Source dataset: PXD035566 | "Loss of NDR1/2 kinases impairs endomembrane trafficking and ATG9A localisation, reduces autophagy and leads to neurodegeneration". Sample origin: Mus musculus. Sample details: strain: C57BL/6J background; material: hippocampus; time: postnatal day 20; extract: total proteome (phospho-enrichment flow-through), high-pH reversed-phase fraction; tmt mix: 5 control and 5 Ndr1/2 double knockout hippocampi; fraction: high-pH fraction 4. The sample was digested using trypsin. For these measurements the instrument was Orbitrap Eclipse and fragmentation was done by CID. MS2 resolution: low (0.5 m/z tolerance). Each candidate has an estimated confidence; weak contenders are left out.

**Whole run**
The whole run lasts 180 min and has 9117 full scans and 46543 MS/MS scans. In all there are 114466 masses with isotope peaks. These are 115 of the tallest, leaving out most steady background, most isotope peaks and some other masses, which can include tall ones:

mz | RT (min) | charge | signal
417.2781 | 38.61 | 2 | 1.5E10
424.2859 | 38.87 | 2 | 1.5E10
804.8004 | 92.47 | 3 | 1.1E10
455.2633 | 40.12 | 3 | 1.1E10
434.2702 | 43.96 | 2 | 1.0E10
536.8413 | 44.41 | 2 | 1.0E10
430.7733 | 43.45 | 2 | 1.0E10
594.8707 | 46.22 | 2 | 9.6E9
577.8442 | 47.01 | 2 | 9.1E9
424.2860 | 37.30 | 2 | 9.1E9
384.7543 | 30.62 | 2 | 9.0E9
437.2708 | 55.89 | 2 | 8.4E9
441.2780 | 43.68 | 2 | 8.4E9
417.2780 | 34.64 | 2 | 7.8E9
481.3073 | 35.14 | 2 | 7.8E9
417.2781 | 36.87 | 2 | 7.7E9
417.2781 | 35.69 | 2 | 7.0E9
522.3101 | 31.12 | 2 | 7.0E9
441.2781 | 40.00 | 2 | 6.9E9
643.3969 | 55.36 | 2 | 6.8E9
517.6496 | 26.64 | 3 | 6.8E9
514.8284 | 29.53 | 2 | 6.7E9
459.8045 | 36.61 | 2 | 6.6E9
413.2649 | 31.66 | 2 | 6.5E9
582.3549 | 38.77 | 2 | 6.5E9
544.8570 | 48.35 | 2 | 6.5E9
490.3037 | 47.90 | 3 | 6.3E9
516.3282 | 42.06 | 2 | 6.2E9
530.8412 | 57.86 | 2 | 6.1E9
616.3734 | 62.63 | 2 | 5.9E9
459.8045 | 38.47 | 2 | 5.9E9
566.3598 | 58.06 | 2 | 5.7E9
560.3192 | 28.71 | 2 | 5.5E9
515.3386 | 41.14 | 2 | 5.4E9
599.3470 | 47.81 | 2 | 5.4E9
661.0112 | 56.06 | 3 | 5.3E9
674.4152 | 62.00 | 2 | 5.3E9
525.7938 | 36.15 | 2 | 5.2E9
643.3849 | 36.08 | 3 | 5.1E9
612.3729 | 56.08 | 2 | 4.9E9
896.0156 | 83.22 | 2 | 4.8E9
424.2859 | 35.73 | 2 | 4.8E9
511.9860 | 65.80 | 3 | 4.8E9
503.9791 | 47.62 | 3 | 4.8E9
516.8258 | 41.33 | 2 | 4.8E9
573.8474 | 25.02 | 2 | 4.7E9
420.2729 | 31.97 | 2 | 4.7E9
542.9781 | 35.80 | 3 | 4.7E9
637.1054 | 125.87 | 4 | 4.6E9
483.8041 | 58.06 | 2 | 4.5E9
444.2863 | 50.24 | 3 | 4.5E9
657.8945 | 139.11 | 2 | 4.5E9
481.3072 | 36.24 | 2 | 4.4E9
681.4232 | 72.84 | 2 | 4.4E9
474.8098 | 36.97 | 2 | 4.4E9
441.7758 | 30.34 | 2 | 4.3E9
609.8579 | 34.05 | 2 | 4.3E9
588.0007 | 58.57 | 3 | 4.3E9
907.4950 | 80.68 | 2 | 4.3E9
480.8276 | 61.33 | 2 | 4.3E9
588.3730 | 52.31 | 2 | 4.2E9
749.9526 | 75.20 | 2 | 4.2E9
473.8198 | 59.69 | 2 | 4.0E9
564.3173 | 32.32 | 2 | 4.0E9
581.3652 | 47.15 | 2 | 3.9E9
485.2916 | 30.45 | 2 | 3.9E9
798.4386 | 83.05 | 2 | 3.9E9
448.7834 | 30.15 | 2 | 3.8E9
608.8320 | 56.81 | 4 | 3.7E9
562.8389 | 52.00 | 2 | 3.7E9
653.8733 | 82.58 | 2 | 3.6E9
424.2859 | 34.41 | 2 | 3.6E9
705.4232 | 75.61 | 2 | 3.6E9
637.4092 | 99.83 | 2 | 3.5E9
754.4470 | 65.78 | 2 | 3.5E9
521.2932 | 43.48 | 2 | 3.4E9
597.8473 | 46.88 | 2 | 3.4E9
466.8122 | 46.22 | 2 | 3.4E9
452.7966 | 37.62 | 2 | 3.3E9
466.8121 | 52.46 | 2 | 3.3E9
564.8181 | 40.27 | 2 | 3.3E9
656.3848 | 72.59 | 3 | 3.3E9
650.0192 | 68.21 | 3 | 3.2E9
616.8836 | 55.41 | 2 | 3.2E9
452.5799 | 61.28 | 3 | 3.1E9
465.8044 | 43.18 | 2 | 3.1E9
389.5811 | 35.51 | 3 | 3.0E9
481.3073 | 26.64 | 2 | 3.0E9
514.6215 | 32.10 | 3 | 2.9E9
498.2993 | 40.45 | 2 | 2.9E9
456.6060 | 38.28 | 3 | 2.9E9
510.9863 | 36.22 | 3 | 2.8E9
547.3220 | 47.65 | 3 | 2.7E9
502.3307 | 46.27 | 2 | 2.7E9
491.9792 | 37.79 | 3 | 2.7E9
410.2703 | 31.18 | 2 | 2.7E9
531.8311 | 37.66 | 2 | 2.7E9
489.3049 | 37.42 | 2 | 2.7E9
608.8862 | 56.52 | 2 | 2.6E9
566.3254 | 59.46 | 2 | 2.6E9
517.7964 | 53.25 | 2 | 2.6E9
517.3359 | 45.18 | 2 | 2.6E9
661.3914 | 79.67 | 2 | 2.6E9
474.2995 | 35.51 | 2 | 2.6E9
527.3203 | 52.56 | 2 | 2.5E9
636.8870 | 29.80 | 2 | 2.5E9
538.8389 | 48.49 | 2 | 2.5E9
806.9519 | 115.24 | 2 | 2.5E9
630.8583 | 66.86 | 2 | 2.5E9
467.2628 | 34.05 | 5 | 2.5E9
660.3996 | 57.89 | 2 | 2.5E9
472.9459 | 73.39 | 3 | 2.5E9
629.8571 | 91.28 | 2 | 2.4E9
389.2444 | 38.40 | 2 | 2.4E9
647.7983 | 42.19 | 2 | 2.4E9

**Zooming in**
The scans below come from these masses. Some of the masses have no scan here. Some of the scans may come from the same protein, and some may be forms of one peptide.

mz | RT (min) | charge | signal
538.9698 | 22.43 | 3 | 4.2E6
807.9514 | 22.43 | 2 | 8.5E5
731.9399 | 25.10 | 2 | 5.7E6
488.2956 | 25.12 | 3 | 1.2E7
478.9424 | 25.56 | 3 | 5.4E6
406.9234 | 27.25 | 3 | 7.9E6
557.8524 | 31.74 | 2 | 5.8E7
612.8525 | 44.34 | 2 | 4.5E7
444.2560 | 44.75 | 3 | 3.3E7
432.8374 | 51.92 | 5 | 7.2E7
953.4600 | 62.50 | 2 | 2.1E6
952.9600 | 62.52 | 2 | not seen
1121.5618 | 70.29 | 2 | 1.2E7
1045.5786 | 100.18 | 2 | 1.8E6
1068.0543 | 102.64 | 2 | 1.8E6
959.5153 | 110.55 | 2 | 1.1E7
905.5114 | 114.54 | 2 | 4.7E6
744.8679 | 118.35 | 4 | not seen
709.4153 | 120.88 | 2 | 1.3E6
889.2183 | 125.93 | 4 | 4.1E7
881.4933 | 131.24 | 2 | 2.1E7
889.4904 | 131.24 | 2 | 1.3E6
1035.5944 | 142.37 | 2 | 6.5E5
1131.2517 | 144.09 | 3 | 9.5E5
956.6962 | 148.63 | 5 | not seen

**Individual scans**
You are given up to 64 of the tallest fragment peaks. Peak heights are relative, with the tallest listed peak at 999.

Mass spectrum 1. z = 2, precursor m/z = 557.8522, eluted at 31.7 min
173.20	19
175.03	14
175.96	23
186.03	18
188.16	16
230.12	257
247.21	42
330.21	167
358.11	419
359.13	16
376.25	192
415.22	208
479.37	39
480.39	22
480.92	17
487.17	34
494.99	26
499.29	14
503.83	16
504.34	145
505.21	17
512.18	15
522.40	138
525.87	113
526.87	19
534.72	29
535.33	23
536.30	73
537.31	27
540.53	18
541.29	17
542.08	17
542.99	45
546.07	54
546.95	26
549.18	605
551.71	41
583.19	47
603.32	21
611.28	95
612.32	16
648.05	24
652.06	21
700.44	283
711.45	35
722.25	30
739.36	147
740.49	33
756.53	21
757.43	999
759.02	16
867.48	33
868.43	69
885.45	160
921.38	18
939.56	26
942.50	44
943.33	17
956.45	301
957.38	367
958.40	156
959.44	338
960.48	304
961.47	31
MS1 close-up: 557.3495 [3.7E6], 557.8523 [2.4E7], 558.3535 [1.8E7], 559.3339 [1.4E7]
Assignments: 376.25 (y1 +K[+229.1629]); 700.44 (y5); 757.43 (y6 +G); 358.11 (b1 +[+229.1629]-Q); 415.22 (b2 +G); 739.36 (b6); 330.21 (a1); 711.45 (a6); 549.18 (p-H2O++)
Possible peptides:
1. [+229.1629]-QGGPLGK[+229.1629] [likely, 70%]
Source protein: Suppressor of SWI4 1 homolog (Ppan, Q91YU8), if the peptide is right

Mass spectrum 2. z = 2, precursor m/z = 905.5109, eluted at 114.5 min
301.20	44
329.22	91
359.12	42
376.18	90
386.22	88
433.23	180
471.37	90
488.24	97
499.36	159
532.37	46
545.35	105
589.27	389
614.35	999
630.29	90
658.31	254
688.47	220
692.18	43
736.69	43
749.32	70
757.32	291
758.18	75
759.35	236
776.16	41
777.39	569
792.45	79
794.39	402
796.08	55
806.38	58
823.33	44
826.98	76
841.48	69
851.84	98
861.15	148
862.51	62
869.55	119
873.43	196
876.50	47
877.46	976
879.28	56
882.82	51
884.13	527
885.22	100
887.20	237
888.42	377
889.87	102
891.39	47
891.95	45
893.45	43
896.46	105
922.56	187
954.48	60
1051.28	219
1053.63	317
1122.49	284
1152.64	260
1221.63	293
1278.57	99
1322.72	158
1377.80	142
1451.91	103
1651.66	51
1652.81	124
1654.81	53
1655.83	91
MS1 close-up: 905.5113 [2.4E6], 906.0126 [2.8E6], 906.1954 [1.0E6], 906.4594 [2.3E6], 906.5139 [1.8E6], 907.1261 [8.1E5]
Assignments: 376.18 (y1 +K[+229.1629]); 433.23 (y2 +G); 532.37 (y3 +V); 589.27 (y4 +G); 688.47 (y5 +V); 759.35 (y6 +A); 922.56 (y7 +Y); 1053.63 (y8 +M); 1152.64 (y9 +V); 1322.72 (y11 +GI); 1451.91 (y12 +E); 488.24 (b2 +[+229.1629]-EE); 545.35 (b3 +G); 658.31 (b4 +I); 757.32 (b5 +V); 888.42 (b6 +M); 1051.28 (b7 +Y); 1122.49 (b8 +A); 1221.63 (b9 +V); 1278.57 (b10 +G); 1377.80 (b11 +V); 630.29 (a4); 896.46 (p-H2O++); 758.18 (b5 isotope)
Possible peptides:
1. [+229.1629]-EEGIVMYAVGVGK[+229.1629] [confident, 99%]
Source protein: Matrilin-4 (Matn4, O89029)

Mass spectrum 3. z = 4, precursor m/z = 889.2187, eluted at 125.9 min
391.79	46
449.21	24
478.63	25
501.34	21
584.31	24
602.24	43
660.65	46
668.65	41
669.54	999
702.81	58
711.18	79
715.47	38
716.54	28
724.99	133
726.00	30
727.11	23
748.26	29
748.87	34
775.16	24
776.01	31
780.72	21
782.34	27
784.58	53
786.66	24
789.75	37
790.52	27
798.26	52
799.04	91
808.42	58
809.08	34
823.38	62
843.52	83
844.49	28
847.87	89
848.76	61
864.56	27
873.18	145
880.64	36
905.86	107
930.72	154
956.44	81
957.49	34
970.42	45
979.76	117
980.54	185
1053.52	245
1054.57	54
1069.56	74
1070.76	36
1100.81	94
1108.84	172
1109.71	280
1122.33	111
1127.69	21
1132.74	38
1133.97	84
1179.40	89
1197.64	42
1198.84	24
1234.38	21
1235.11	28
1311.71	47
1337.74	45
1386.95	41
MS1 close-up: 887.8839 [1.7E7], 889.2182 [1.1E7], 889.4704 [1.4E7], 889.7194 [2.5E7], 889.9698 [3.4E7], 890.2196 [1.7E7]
Assignments: 782.34 (y4); 1337.74 (y9); 669.54 (y9++); 873.18 (y12++ +EYD); 930.72 (y13++ +D); 979.76 (y14++ +V); 1053.52 (y15++ +F); 1122.33 (y16++ +H); 1179.40 (y17++ +N); 501.34 (b3 +[+229.1629]-SAL); 602.24 (b4 +T); 715.47 (b5 +I); 843.52 (b6 +Q); 956.44 (b7 +L); 1069.56 (b8 +I); 1197.64 (b9 +Q); 1311.71 (b10 +N); 724.99 (b11++ +H); 847.87 (b13++ +FV); 905.86 (b14++ +D); 1108.84 (b17++ +EYD); 584.31 (b4-H2O); 844.49 (b6 isotope); 957.49 (b7 isotope); 1070.76 (b8 isotope)
Possible peptides:
1. [+229.1629]-SALTIQLIQNHFVDEYDPTIEDSYRK[+229.1629] [confident, 99%]
Source protein: GTPase HRas (Hras, Q61411) (or a close relative)

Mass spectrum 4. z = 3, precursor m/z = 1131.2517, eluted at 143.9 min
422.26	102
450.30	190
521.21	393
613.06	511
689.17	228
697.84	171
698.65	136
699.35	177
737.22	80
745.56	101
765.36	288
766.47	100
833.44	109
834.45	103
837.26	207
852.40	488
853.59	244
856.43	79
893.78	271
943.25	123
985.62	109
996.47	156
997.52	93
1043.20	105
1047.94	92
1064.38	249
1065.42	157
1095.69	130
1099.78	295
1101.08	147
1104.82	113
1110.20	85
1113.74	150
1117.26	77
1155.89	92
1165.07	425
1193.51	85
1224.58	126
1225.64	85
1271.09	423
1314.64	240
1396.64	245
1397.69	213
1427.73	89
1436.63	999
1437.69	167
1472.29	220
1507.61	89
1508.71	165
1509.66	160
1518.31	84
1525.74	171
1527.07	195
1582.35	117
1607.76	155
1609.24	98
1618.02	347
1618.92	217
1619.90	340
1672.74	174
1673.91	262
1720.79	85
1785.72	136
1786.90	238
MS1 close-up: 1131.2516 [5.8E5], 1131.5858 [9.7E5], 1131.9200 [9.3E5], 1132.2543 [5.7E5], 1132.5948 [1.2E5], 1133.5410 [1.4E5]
Assignments: 833.44 (y5); 996.47 (y6 +Y); 1095.69 (y7 +V); 1224.58 (y8 +E); 613.06 (y8++); 1396.64 (y10 +GD); 1525.74 (y11 +E); 1672.74 (y12 +F); 893.78 (y13++ +L); 943.25 (y14++ +V); 1043.20 (y16++ +SL); 1165.07 (y18++ +EN); 1436.63 (y23++); 450.30 (b2 +[+229.1629]-GY); 521.21 (b3 +A); 765.36 (b5 +PF); 852.40 (b6 +S); 1064.38 (b8 +PD); 1193.51 (b9 +E); 1507.61 (b12 +NSL); 422.26 (a2); 1271.09 (y20++ or b21-H2O++); 1314.64 (y21++ or b22-H2O++); 1508.71 (b25++ or y11-NH3); 766.47 (b5 isotope); 853.59 (b6 isotope); 997.52 (y6 isotope); 1065.42 (b8 isotope); 1225.64 (y8 isotope); 1397.69 (y10 isotope)
Possible peptides:
1. [+229.1629]-GYAPFSPDENSLVLFEGDEVYSTIRK[+229.1629] [confident, 99%]
Source protein: Semaphorin-7A (Sema7a, Q9QUR8)

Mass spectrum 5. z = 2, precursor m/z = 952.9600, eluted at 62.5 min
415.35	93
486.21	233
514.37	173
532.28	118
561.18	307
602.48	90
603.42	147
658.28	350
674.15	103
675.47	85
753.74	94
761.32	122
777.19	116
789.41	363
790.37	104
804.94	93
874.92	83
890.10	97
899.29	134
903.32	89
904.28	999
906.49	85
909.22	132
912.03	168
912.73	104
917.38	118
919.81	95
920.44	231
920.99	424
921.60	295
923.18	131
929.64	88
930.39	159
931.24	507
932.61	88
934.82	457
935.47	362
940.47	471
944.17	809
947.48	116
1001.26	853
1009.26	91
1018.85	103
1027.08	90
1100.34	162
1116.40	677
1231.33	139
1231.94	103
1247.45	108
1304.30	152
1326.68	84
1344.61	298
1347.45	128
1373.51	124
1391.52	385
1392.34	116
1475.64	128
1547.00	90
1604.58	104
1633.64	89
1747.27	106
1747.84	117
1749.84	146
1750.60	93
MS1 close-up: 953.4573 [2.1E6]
Assignments: 904.28 (y8); 1116.40 (y10 +PD); 1247.45 (y11 +M); 1304.30 (y12 +G); 1391.52 (y13 +S); 1604.58 (y16 +GGV); 415.35 (b3 +[+229.1629]-AGG); 514.37 (b4 +V); 658.28 (b6 +SG); 789.41 (b7 +M); 1001.26 (b9 +PD); 1100.34 (b10 +V); 1347.45 (b12 +C[+57.0215]S); 1475.64 (b13 +Q); 1633.64 (b15 +TG); 1373.51 (y13-H2O); 486.21 (a4); 761.32 (a7); 944.17 (p-H2O++); 790.37 (b7 isotope); 1392.34 (y13 isotope)
Possible peptides:
1. [+229.1629]-AGGVSGMPDVC[+57.0215]SQTGPR [confident, 99%]
Source protein: Aspartate beta-hydroxylase domain-containing protein 1 (Asphd1, Q2TA57)

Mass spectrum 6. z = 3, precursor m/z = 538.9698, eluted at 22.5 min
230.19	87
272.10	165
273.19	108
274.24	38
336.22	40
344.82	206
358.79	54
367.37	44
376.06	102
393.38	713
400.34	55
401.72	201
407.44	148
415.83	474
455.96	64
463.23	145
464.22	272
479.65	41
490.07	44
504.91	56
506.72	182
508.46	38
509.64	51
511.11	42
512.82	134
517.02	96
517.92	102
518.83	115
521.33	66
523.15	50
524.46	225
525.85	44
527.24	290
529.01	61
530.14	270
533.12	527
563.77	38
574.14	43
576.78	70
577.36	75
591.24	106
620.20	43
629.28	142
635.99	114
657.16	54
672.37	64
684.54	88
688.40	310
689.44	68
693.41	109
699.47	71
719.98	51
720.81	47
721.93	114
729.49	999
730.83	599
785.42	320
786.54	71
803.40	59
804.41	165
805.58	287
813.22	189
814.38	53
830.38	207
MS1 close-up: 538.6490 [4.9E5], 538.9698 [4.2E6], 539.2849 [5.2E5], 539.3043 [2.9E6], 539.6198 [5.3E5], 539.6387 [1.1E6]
Assignments: 463.23 (y2 +SK[+229.1629]); 591.24 (y3 +Q); 688.40 (y4 +P); 344.82 (y4++); 785.42 (y5 +P); 393.38 (y5++); 635.99 (y9++); 830.38 (b5); 415.83 (b5++); 464.22 (b6++ +P); 512.82 (b7++ +P); 576.78 (b8++ +Q); 533.12 (p-H2O+++); 689.44 (y4 isotope); 786.54 (y5 isotope)
Possible peptides:
1. [+229.1629]-DRSQNPPQSK[+229.1629] [confident, 99%]
Source protein: CUGBP, Elav-like family member 2 (Celf2, A0AAA9WVX7) (or a close relative)

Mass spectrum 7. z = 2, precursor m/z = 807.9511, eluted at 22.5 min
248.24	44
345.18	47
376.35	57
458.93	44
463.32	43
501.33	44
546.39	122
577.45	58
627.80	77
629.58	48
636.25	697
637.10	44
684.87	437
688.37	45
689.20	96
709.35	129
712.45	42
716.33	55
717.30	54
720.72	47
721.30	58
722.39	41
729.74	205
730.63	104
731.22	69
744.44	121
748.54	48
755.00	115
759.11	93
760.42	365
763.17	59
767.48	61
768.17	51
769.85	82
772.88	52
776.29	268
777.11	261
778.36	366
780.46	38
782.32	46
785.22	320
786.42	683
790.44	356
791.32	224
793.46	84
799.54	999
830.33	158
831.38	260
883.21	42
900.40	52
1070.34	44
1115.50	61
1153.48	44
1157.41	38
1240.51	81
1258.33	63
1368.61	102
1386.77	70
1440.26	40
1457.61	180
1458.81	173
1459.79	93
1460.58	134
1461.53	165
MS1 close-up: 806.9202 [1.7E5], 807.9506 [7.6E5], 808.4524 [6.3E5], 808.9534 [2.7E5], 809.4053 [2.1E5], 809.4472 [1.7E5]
Same neutral mass as scan 6, at another charge and at about the same time. Recurring here: that scan's b5, y2, y5 and y9++.
Assignments: 376.35 (y1 +K[+229.1629]); 463.32 (y2 +S); 785.22 (y5 +PPQ); 636.25 (y9++); 345.18 (b1 +[+229.1629]-D); 501.33 (b2 +R); 716.33 (b4 +SQ); 830.33 (b5 +N); 767.48 (y5-H2O)
Possible peptides:
1. [+229.1629]-DRSQNPPQSK[+229.1629] [confident, 99%]
Source protein: CUGBP, Elav-like family member 2 (Celf2, A0AAA9WVX7) (or a close relative)

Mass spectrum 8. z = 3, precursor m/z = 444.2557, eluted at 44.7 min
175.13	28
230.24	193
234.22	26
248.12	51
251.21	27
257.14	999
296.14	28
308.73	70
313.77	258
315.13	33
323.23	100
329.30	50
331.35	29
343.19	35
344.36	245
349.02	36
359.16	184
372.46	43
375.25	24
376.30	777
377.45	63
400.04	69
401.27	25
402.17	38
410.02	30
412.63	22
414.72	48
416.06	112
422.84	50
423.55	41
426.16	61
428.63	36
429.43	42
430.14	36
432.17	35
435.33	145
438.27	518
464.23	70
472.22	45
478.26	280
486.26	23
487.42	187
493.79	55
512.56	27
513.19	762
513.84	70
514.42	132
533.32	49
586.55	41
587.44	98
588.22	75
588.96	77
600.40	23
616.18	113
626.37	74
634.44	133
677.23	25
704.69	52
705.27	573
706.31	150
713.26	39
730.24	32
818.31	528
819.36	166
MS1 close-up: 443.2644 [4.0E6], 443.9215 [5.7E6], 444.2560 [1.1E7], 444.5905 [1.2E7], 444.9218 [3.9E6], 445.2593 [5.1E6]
Assignments: 376.30 (y1 +K[+229.1629]); 513.19 (y2 +H); 257.14 (y2++); 626.37 (y3 +L); 313.77 (y3++); 493.79 (y7++); 402.17 (b2 +[+229.1629]-DG); 533.32 (b3 +M); 634.44 (b4 +T); 705.27 (b5 +A); 818.31 (b6 +L); 478.26 (b7++ +H); 359.16 (y1-NH3); 616.18 (b4-H2O); 344.36 (b5-H2O++); 438.27 (p-H2O+++); 377.45 (y1 isotope); 706.31 (b5 isotope); 819.36 (b6 isotope)
Possible peptides:
1. [+229.1629]-DGMTALHK[+229.1629] [confident, 99%]
Source protein: SH3 and multiple ankyrin repeat domains 2 (Shank2, D3Z5K8)

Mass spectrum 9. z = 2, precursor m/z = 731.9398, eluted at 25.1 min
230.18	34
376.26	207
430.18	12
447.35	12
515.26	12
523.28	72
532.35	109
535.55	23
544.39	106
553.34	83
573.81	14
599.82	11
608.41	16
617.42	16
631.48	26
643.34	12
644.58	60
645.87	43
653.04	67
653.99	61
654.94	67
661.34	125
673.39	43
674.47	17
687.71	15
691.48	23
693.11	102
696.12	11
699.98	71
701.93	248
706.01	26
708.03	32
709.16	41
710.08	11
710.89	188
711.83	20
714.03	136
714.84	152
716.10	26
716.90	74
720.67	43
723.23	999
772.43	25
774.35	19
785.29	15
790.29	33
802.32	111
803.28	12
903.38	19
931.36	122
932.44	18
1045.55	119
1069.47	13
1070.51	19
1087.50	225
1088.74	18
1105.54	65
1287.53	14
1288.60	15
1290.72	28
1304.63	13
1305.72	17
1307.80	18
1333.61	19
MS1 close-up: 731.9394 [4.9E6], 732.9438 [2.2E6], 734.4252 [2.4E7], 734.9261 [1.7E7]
Assignments: 376.26 (y1 +K[+229.1629]); 532.35 (y2 +R); 661.34 (y3 +E); 790.29 (y4 +E); 673.39 (b4); 802.32 (b5 +E); 931.36 (b6 +E); 1087.50 (b7 +R); 544.39 (b7++); 772.43 (y4-H2O); 723.23 (p-H2O++); 674.47 (b4 isotope); 803.28 (b5 isotope); 932.44 (b6 isotope)
Possible peptides:
1. [+229.1629]-SLSREERK[+229.1629] [confident, 99%]
Source protein: LanC-like protein 2 (Lancl2, Q9JJK2)

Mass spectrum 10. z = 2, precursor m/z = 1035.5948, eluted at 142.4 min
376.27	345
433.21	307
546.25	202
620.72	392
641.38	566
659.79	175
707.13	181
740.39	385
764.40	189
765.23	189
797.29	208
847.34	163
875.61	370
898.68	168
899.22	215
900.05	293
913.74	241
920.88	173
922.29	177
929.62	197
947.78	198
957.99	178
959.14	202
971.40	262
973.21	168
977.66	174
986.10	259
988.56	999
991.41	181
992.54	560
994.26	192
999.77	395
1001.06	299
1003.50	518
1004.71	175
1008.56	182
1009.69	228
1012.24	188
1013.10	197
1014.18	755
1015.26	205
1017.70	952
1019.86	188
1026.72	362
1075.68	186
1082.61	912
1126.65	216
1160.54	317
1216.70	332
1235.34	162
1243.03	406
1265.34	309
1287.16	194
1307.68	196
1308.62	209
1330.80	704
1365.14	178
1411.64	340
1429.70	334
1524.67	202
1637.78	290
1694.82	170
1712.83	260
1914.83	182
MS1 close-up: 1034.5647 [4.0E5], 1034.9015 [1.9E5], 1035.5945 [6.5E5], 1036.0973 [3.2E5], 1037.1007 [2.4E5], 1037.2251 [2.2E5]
Assignments: 376.27 (y1 +K[+229.1629]); 433.21 (y2 +G); 546.25 (y3 +I); 875.61 (y6 +SEI); 988.56 (y7 +L); 1160.54 (y9 +GD); 1330.80 (y11 +GL); 1429.70 (y12 +V); 1712.83 (y15 +GPE); 641.38 (b4); 740.39 (b5 +V); 797.29 (b6 +G); 1082.61 (b9 +LGD); 1411.64 (b12 +LSE); 1524.67 (b13 +I); 1637.78 (b14 +I); 1694.82 (b15 +G); 1026.72 (p-H2O++)
Possible peptides:
1. [+229.1629]-QGPEVGLGDLSEIIGK[+229.1629] [confident, 99%]
Source protein: Ryanodine receptor 3 (Ryr3, A2AGL3)

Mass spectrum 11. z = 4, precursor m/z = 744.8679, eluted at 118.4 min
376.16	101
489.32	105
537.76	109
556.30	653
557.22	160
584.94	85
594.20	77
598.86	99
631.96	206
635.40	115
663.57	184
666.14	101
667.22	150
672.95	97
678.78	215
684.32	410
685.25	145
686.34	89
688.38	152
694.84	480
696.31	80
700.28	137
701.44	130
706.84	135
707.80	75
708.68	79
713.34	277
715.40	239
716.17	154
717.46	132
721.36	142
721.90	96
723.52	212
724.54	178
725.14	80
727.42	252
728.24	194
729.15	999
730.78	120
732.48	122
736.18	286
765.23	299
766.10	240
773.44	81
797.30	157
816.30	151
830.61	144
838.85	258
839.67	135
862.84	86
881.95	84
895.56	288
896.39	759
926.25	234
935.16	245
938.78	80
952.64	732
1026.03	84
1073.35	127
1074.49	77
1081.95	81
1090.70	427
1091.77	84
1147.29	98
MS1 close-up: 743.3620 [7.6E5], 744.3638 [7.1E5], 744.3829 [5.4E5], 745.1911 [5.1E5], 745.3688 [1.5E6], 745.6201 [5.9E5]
Assignments: 556.30 (y4); 684.32 (y5 +Q); 797.30 (y6 +I); 926.25 (y7 +E); 1073.35 (y8 +M[+15.9949]); 816.30 (b6); 598.86 (b9++ +QDH); 896.39 (b14++); 952.64 (b15++ +I); 1026.03 (b16++ +M[+15.9949]); 1090.70 (b17++ +E); 1147.29 (b18++ +I); 667.22 (y5-NH3); 685.25 (y5 isotope); 1074.49 (y8 isotope)
Possible peptides:
1. [+229.1629]-VVESGDQDHSFVFNIM[+15.9949]EIQPFHR [confident, 99%]
Source protein: Semaphorin-7A (Sema7a, Q9QUR8)

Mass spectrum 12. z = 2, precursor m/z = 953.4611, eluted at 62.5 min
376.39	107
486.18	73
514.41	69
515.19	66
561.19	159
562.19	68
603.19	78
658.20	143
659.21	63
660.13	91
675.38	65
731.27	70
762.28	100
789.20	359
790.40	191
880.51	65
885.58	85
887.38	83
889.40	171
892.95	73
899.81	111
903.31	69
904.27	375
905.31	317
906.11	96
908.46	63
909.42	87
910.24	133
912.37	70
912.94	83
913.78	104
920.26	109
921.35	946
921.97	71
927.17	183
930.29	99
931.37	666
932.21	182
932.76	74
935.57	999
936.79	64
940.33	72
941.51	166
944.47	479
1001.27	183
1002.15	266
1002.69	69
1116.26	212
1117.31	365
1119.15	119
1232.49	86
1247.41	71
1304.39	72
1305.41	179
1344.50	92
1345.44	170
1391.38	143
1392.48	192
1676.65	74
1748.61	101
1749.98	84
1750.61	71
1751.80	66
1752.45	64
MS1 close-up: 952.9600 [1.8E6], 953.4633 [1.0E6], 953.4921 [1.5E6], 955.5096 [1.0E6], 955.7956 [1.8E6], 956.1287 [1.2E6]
Assignments: 904.27 (y8); 1116.26 (y10 +PD); 1247.41 (y11 +M); 1304.39 (y12 +G); 1391.38 (y13 +S); 658.20 (b6); 789.20 (b7 +M); 1001.27 (b9 +PD); 1002.15 (y9-NH3); 486.18 (a4); 659.21 (b6 isotope); 790.40 (b7 isotope)
Possible peptides:
1. [+229.1629]-AGGVSGMPDVC[+57.0215]SQTGPR via the M+1 peak [possible, 60%]
Source protein: Aspartate beta-hydroxylase domain-containing protein 1 (Asphd1, Q2TA57), if the peptide is right

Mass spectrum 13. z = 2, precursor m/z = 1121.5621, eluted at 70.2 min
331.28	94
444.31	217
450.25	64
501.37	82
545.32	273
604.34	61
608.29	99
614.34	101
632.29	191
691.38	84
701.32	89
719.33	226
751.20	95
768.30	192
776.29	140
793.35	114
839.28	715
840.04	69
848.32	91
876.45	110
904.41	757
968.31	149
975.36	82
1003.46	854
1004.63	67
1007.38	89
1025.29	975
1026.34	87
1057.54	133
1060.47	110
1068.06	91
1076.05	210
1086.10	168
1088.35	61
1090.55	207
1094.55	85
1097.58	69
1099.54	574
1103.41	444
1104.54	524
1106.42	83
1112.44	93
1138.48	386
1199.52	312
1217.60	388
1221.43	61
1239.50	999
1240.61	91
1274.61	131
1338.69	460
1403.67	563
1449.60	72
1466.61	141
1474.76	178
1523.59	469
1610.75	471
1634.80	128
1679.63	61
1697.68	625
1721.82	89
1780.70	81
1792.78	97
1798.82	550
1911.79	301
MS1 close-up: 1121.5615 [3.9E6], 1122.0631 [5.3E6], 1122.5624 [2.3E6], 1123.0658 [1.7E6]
Assignments: 450.25 (y4); 608.29 (y6 +SA); 768.30 (y7 +C[+57.0215]); 839.28 (y8 +A); 968.31 (y9 +E); 1025.29 (y10 +G); 1138.48 (y11 +L); 1239.50 (y12 +T); 1338.69 (y13 +V); 1466.61 (y14 +Q); 1523.59 (y15 +G); 1610.75 (y16 +S); 1697.68 (y17 +S); 1798.82 (y18 +T); 1911.79 (y19 +L); 331.28 (b1 +[+229.1629]-T); 444.31 (b2 +L); 545.32 (b3 +T); 632.29 (b4 +S); 719.33 (b5 +S); 776.29 (b6 +G); 904.41 (b7 +Q); 1003.46 (b8 +V); 1104.54 (b9 +T); 1217.60 (b10 +L); 1274.61 (b11 +G); 1403.67 (b12 +E); 1474.76 (b13 +A); 1634.80 (b14 +C[+57.0215]); 1721.82 (b15 +S); 1792.78 (b16 +A); 751.20 (y7-NH3); 1007.38 (y10-H2O); 1221.43 (y12-H2O); 1449.60 (y14-NH3); 1679.63 (y17-H2O); 1780.70 (y18-H2O); 614.34 (b4-H2O); 701.32 (b5-H2O); 1199.52 (b10-H2O); 604.34 (a4); 691.38 (a5); 876.45 (a7); 1112.44 (p-H2O++); 1004.63 (b8 isotope); 1026.34 (y10 isotope); 1240.61 (y12 isotope)
Possible peptides:
1. [+229.1629]-TLTSSGQVTLGEAC[+57.0215]SASTSR [confident, 99%]
Source protein: Kinesin-like protein KIF21A (Kif21a, Q9QXL2)

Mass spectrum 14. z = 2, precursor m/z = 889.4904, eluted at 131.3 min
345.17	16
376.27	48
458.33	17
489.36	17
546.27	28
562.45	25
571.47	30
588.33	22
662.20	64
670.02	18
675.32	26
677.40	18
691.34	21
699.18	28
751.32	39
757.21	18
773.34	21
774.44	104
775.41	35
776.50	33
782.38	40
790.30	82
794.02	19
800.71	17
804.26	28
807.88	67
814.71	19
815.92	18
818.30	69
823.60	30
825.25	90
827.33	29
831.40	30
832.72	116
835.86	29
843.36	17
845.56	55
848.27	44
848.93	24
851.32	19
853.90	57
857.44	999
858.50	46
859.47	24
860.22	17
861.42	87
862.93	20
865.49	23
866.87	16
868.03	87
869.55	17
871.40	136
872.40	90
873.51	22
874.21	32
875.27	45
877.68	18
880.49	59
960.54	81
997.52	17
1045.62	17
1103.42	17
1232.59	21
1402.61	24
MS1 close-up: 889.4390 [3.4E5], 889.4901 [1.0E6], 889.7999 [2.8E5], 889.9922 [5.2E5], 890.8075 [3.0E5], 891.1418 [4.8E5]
Assignments: 376.27 (y1 +K[+229.1629]); 489.36 (y2 +L); 546.27 (y3 +G); 675.32 (y4 +E); 571.47 (b3 +[+229.1629]-DLL); 827.33 (b5 +QQ); 1232.59 (b8 +M[+15.9949]EE); 1402.61 (b10 +GL); 880.49 (p-H2O++)
Possible peptides:
1. [+229.1629]-DLLQQM[+15.9949]EEGLK[+229.1629] [probable, 90%]
Source protein: LanC-like protein 2 (Lancl2, Q9JJK2)

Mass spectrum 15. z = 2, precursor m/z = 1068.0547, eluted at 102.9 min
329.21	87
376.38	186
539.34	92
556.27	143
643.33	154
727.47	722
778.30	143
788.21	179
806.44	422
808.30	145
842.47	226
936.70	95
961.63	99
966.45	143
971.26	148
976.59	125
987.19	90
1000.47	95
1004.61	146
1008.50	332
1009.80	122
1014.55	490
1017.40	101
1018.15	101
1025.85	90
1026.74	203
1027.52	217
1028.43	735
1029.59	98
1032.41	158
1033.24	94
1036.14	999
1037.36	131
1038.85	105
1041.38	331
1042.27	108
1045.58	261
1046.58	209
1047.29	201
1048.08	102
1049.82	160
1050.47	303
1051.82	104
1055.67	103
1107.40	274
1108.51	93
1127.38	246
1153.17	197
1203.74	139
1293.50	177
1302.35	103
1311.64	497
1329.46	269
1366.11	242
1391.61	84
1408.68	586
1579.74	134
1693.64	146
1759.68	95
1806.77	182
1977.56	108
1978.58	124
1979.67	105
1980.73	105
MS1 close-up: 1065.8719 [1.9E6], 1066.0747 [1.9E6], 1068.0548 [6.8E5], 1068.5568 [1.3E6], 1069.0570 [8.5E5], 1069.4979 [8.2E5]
Assignments: 376.38 (y1 +K[+229.1629]); 727.47 (y4 +STY); 842.47 (y5 +D); 971.26 (y6 +E); 1028.43 (y7 +G); 1127.38 (y8 +V); 1329.46 (y9 +W[+15.9949]); 1579.74 (y11 +SY); 1693.64 (y12 +N); 1806.77 (y13 +L); 329.21 (b1 +[+229.1629]-V); 556.27 (b3 +LN); 643.33 (b4 +S); 806.44 (b5 +Y); 1008.50 (b6 +W[+15.9949]); 1107.40 (b7 +V); 1293.50 (b9 +GE); 1408.68 (b10 +D); 1759.68 (b13 +STY); 788.21 (b5-H2O); 1391.61 (b10-NH3); 778.30 (a5); 539.34 (y2 or b3-NH3); 1029.59 (y7 isotope); 1108.51 (b7 isotope)
Possible peptides:
1. [+229.1629]-VLNSYW[+15.9949]VGEDSTYK[+229.1629] [probable, 90%]
Source protein: Large ribosomal subunit protein eL15 (Rpl15, Q9CZM2)

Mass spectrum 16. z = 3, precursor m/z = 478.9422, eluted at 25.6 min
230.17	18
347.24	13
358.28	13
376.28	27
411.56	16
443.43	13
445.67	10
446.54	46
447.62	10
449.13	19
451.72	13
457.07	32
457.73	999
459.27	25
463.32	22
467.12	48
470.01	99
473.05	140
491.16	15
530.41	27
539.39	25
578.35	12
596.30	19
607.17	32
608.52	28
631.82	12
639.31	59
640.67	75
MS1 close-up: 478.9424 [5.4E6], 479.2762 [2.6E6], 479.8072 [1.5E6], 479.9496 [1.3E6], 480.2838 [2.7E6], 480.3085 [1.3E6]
Assignments: 376.28 (y1 +K[+229.1629]); 539.39 (y7++)
Possible peptides:
1. [+229.1629]-QVRPM[+15.9949]SDK[+229.1629] [probable, 90%]
Source protein: Kinesin-like protein KIF21A (Kif21a, Q9QXL2)

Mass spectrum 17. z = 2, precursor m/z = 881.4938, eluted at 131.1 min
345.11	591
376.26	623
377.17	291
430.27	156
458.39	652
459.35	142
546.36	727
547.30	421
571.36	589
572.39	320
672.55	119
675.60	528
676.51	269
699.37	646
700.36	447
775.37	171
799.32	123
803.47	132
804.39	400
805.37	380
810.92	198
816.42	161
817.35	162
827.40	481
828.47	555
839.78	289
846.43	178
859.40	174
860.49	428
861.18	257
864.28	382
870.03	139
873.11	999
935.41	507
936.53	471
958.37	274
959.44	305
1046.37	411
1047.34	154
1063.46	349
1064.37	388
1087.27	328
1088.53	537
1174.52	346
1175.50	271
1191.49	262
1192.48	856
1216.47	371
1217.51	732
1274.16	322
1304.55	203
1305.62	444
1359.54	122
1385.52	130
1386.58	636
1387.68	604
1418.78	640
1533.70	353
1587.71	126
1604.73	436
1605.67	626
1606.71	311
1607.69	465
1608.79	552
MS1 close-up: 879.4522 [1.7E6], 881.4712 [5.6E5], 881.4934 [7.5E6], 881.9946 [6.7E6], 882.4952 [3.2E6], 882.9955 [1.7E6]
Against scan 14, the neutral mass is about 15.99 Da lighter. Shared peaks include that scan's b3, b5, y1 and y3. Shifted by that mass: scan 14's b8 to 1216.47, b10 to 1386.58.
Assignments: 376.26 (y1 +K[+229.1629]); 546.36 (y3 +GL); 804.39 (y5 +EE); 935.41 (y6 +M); 1063.46 (y7 +Q); 1191.49 (y8 +Q); 1304.55 (y9 +L); 345.11 (b1 +[+229.1629]-D); 458.39 (b2 +L); 571.36 (b3 +L); 699.37 (b4 +Q); 827.40 (b5 +Q); 958.37 (b6 +M); 1216.47 (b8 +EE); 1386.58 (b10 +GL); 430.27 (a2); 459.35 (b2 isotope); 1387.68 (b10 isotope)
Possible peptides:
1. [+229.1629]-DLLQQMEEGLK[+229.1629] [confident, 99%]
Source protein: LanC-like protein 2 (Lancl2, Q9JJK2)

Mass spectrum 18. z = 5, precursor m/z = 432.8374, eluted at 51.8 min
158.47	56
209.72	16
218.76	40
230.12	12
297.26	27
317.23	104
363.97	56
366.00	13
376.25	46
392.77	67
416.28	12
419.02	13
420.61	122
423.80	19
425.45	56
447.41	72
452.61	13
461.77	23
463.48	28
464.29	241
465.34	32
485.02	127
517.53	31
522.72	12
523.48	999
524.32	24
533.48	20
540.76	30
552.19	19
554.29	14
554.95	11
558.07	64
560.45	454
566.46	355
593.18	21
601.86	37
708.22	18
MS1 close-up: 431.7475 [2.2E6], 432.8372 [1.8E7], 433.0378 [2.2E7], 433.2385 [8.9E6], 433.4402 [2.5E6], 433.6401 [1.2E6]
Assignments: 376.25 (y1 +K[+229.1629]); 601.86 (y7++); 485.02 (y9+++ +IH); 523.48 (y10+++ +D); 566.46 (y11+++ +E); 317.23 (b1 +[+229.1629]-S); 464.29 (b2 +F); 420.61 (b8+++); 560.45 (y11-H2O+++); 465.34 (b2 isotope)
Possible peptides:
1. [+229.1629]-SFEDIHHYREQIK[+229.1629] [confident, 99%]
Source protein: a variant or close relative of GTPase HRas (Hras, Q61411)

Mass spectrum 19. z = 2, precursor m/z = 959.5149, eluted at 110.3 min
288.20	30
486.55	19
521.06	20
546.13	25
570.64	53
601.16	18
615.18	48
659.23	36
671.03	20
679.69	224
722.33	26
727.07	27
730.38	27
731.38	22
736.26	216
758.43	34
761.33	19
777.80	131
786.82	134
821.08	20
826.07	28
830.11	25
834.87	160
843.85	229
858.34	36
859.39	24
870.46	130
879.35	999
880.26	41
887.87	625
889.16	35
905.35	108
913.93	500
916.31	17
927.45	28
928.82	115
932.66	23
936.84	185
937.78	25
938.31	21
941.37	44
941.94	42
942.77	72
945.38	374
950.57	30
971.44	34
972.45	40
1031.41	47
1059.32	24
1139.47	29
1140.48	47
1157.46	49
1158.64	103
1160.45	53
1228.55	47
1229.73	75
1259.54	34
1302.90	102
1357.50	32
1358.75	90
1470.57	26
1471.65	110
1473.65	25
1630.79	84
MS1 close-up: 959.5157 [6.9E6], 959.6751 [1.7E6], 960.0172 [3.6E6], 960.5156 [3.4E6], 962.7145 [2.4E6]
Assignments: 288.20 (y2 +LR); 1031.41 (y9); 1160.45 (y10 +E); 1259.54 (y11 +V); 1473.65 (y13 +TL); 546.13 (b3 +[+229.1629]-NTT); 758.43 (b5 +LV); 887.87 (b6 +E); 1630.79 (b13); 870.46 (b6-NH3); 927.45 (b7-NH3); 730.38 (a5); 950.57 (p-H2O++)
Possible peptides:
1. [+229.1629]-NTTLVEGANLC[+57.0215]LDLR [probable, 90%]
Source protein: Neuronal membrane glycoprotein M6-a (Gpm6a, P35802)

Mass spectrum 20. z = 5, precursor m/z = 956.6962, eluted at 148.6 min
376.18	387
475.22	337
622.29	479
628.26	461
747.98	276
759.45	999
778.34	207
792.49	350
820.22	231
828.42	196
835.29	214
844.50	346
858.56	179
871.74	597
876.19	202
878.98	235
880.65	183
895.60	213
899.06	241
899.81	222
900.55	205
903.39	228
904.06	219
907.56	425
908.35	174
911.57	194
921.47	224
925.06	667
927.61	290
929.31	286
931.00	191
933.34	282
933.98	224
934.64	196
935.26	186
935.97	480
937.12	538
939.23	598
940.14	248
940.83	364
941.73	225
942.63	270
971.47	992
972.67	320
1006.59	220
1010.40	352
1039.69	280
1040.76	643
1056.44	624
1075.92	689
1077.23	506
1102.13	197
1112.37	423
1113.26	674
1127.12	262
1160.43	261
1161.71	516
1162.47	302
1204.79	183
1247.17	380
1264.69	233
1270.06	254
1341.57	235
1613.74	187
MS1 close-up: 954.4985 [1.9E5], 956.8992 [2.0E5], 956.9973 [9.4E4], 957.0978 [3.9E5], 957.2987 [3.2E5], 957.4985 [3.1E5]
Assignments: 376.18 (y1 +K[+229.1629]); 475.22 (y2 +V); 622.29 (y3 +F); 759.45 (y4 +H); 858.56 (y5 +V); 778.34 (y12++); 900.55 (y22+++); 1010.40 (y25+++ +DDV); 628.26 (b4); 933.98 (b15++); 1270.06 (b21++); 899.06 (b22+++ +R); 1127.12 (b29+++); 828.42 (a6); 971.47 (y6 or b7); 1161.71 (y29+++ or b19++)
Possible peptides:
1. [+229.1629]-ILGDMPDPTQFGIHDDVIETDRAEVTEPGVTTELVHFVK[+229.1629] [probable, 90%]
Source protein: Ryanodine receptor 3 (Ryr3, A2AGL3)

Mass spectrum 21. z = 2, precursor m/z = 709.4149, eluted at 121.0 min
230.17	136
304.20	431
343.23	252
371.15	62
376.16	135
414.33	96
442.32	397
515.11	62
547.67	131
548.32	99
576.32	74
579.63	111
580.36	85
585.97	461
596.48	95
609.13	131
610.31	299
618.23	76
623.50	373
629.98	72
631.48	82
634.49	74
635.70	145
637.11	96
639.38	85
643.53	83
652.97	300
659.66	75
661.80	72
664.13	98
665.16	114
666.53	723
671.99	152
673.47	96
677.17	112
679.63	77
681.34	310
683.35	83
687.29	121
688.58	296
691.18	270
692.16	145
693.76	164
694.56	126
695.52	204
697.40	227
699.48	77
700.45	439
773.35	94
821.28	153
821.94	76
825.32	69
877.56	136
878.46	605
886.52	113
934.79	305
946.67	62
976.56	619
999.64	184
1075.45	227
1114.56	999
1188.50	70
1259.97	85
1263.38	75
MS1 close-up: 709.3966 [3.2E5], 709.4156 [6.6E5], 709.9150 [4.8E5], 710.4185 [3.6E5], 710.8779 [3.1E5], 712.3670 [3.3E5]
Assignments: 304.20 (y2 +ER); 976.56 (y8); 1075.45 (y9 +V); 343.23 (b1 +[+229.1629]-L); 442.32 (b2 +V); 773.35 (b5 +PYA); 886.52 (b6 +L); 999.64 (b7 +L); 1114.56 (b8 +D); 515.11 (y4-NH3); 699.48 (y6-NH3); 414.33 (a2); 700.45 (p-H2O++)
Possible peptides:
1. [+229.1629]-LVPYALLDER [confident, 99%]
Source protein: Ryanodine receptor 3 (Ryr3, A2AGL3)

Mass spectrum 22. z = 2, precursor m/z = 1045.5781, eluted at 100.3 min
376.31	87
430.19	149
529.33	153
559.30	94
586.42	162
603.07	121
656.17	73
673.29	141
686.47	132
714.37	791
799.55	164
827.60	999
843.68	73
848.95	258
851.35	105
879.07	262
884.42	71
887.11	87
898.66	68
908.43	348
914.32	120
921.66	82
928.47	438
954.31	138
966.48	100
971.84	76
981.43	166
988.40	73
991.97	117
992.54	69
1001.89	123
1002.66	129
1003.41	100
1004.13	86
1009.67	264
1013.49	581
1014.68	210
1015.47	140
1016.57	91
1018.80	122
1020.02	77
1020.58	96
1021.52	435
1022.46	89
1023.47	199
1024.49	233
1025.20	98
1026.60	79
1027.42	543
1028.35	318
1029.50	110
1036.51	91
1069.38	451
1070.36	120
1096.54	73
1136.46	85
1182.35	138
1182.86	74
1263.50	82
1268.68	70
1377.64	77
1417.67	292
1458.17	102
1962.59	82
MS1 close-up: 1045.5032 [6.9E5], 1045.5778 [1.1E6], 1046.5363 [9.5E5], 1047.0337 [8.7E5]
Assignments: 376.31 (y1 +K[+229.1629]); 908.43 (y6); 1021.52 (y7 +L); 1136.46 (y8 +D); 1417.67 (y11 +PAL); 430.19 (b2 +[+229.1629]-IS); 559.30 (b3 +E); 673.29 (b4 +N); 954.31 (b7 +PAL); 1069.38 (b8 +D); 656.17 (b4-NH3); 1036.51 (p-H2O++); 1022.46 (y7 isotope); 1070.36 (b8 isotope)
Possible peptides:
1. [+229.1629]-ISENPALDLPSQGYK[+229.1629] [confident, 99%]
Source protein: Ryanodine receptor 3 (Ryr3, A2AGL3)

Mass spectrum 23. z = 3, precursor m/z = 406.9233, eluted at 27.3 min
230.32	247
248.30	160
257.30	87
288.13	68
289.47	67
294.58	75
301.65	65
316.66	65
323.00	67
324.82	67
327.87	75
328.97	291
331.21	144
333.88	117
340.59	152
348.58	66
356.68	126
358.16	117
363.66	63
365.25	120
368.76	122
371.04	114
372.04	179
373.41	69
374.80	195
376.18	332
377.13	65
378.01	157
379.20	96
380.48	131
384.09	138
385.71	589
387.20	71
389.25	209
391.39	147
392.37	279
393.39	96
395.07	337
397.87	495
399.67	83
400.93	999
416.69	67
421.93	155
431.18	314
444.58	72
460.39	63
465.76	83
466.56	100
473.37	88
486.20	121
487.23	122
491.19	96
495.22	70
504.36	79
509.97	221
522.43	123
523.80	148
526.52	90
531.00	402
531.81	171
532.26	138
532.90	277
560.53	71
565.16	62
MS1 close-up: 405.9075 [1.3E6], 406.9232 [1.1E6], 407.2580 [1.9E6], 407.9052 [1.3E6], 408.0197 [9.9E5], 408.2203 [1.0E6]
Assignments: no ion series assigned
Possible peptides: no peptide assigned

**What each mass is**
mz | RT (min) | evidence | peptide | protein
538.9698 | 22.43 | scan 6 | [+229.1629]-DRSQNPPQSK[+229.1629] | Celf2 (or a close relative)
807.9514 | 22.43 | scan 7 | [+229.1629]-DRSQNPPQSK[+229.1629] | Celf2 (or a close relative)
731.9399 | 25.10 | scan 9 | [+229.1629]-SLSREERK[+229.1629] | Lancl2
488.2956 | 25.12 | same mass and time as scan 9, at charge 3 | [+229.1629]-SLSREERK[+229.1629] | Lancl2
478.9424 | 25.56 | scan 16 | [+229.1629]-QVRPM[+15.9949]SDK[+229.1629] | Kif21a
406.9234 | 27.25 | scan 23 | unknown | -
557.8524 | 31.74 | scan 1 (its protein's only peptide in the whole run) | [+229.1629]-QGGPLGK[+229.1629] (uncertain) | Ppan, if the peptide is right (rests on one peptide)
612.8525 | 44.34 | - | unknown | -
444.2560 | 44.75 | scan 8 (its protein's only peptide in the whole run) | [+229.1629]-DGMTALHK[+229.1629] | Shank2 (rests on one peptide)
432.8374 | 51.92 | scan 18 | [+229.1629]-SFEDIHHYREQIK[+229.1629] | a variant or close relative of Hras
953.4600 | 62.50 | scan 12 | [+229.1629]-AGGVSGMPDVC[+57.0215]SQTGPR via the M+1 peak (uncertain) | Asphd1, if the peptide is right
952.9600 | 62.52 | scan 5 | [+229.1629]-AGGVSGMPDVC[+57.0215]SQTGPR | Asphd1
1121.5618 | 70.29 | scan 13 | [+229.1629]-TLTSSGQVTLGEAC[+57.0215]SASTSR | Kif21a
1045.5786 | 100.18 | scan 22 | [+229.1629]-ISENPALDLPSQGYK[+229.1629] | Ryr3
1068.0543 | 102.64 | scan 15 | [+229.1629]-VLNSYW[+15.9949]VGEDSTYK[+229.1629] | Rpl15
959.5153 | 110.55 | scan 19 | [+229.1629]-NTTLVEGANLC[+57.0215]LDLR | Gpm6a
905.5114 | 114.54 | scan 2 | [+229.1629]-EEGIVMYAVGVGK[+229.1629] | Matn4
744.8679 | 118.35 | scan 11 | [+229.1629]-VVESGDQDHSFVFNIM[+15.9949]EIQPFHR | Sema7a
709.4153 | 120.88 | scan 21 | [+229.1629]-LVPYALLDER | Ryr3
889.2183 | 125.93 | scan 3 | [+229.1629]-SALTIQLIQNHFVDEYDPTIEDSYRK[+229.1629] | Hras (or a close relative)
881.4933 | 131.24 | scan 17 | [+229.1629]-DLLQQMEEGLK[+229.1629] | Lancl2
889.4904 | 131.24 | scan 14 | [+229.1629]-DLLQQM[+15.9949]EEGLK[+229.1629] | Lancl2
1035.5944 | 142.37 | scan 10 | [+229.1629]-QGPEVGLGDLSEIIGK[+229.1629] | Ryr3
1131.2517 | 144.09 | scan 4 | [+229.1629]-GYAPFSPDENSLVLFEGDEVYSTIRK[+229.1629] | Sema7a
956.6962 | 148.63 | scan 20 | [+229.1629]-ILGDMPDPTQFGIHDDVIETDRAEVTEPGVTTELVHFVK[+229.1629] | Ryr3

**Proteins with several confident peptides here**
- Scans 3 and 18: 2 peptides of GTPase HRas (Hras, Q61411) or of its close relatives.
- Scans 4 and 11: 2 peptides of Semaphorin-7A (Sema7a, Q9QUR8). These scans cover residues 166-191 and 437-459 of its 664 residues.
- Scans 9, 14 and 17: 2 peptides of LanC-like protein 2 (Lancl2, Q9JJK2). These scans cover residues 83-93 and 237-244 of its 450 residues.
- Scans 10, 20, 21 and 22: 4 peptides of Ryanodine receptor 3 (Ryr3, A2AGL3). These scans cover residues 1019-1028, 2249-2263, 4224-4262 and 4287-4302 of its 4863 residues.
- Scans 13 and 16: 2 peptides of Kinesin-like protein KIF21A (Kif21a, Q9QXL2). These scans cover residues 838-845 and 1422-1441 of its 1672 residues.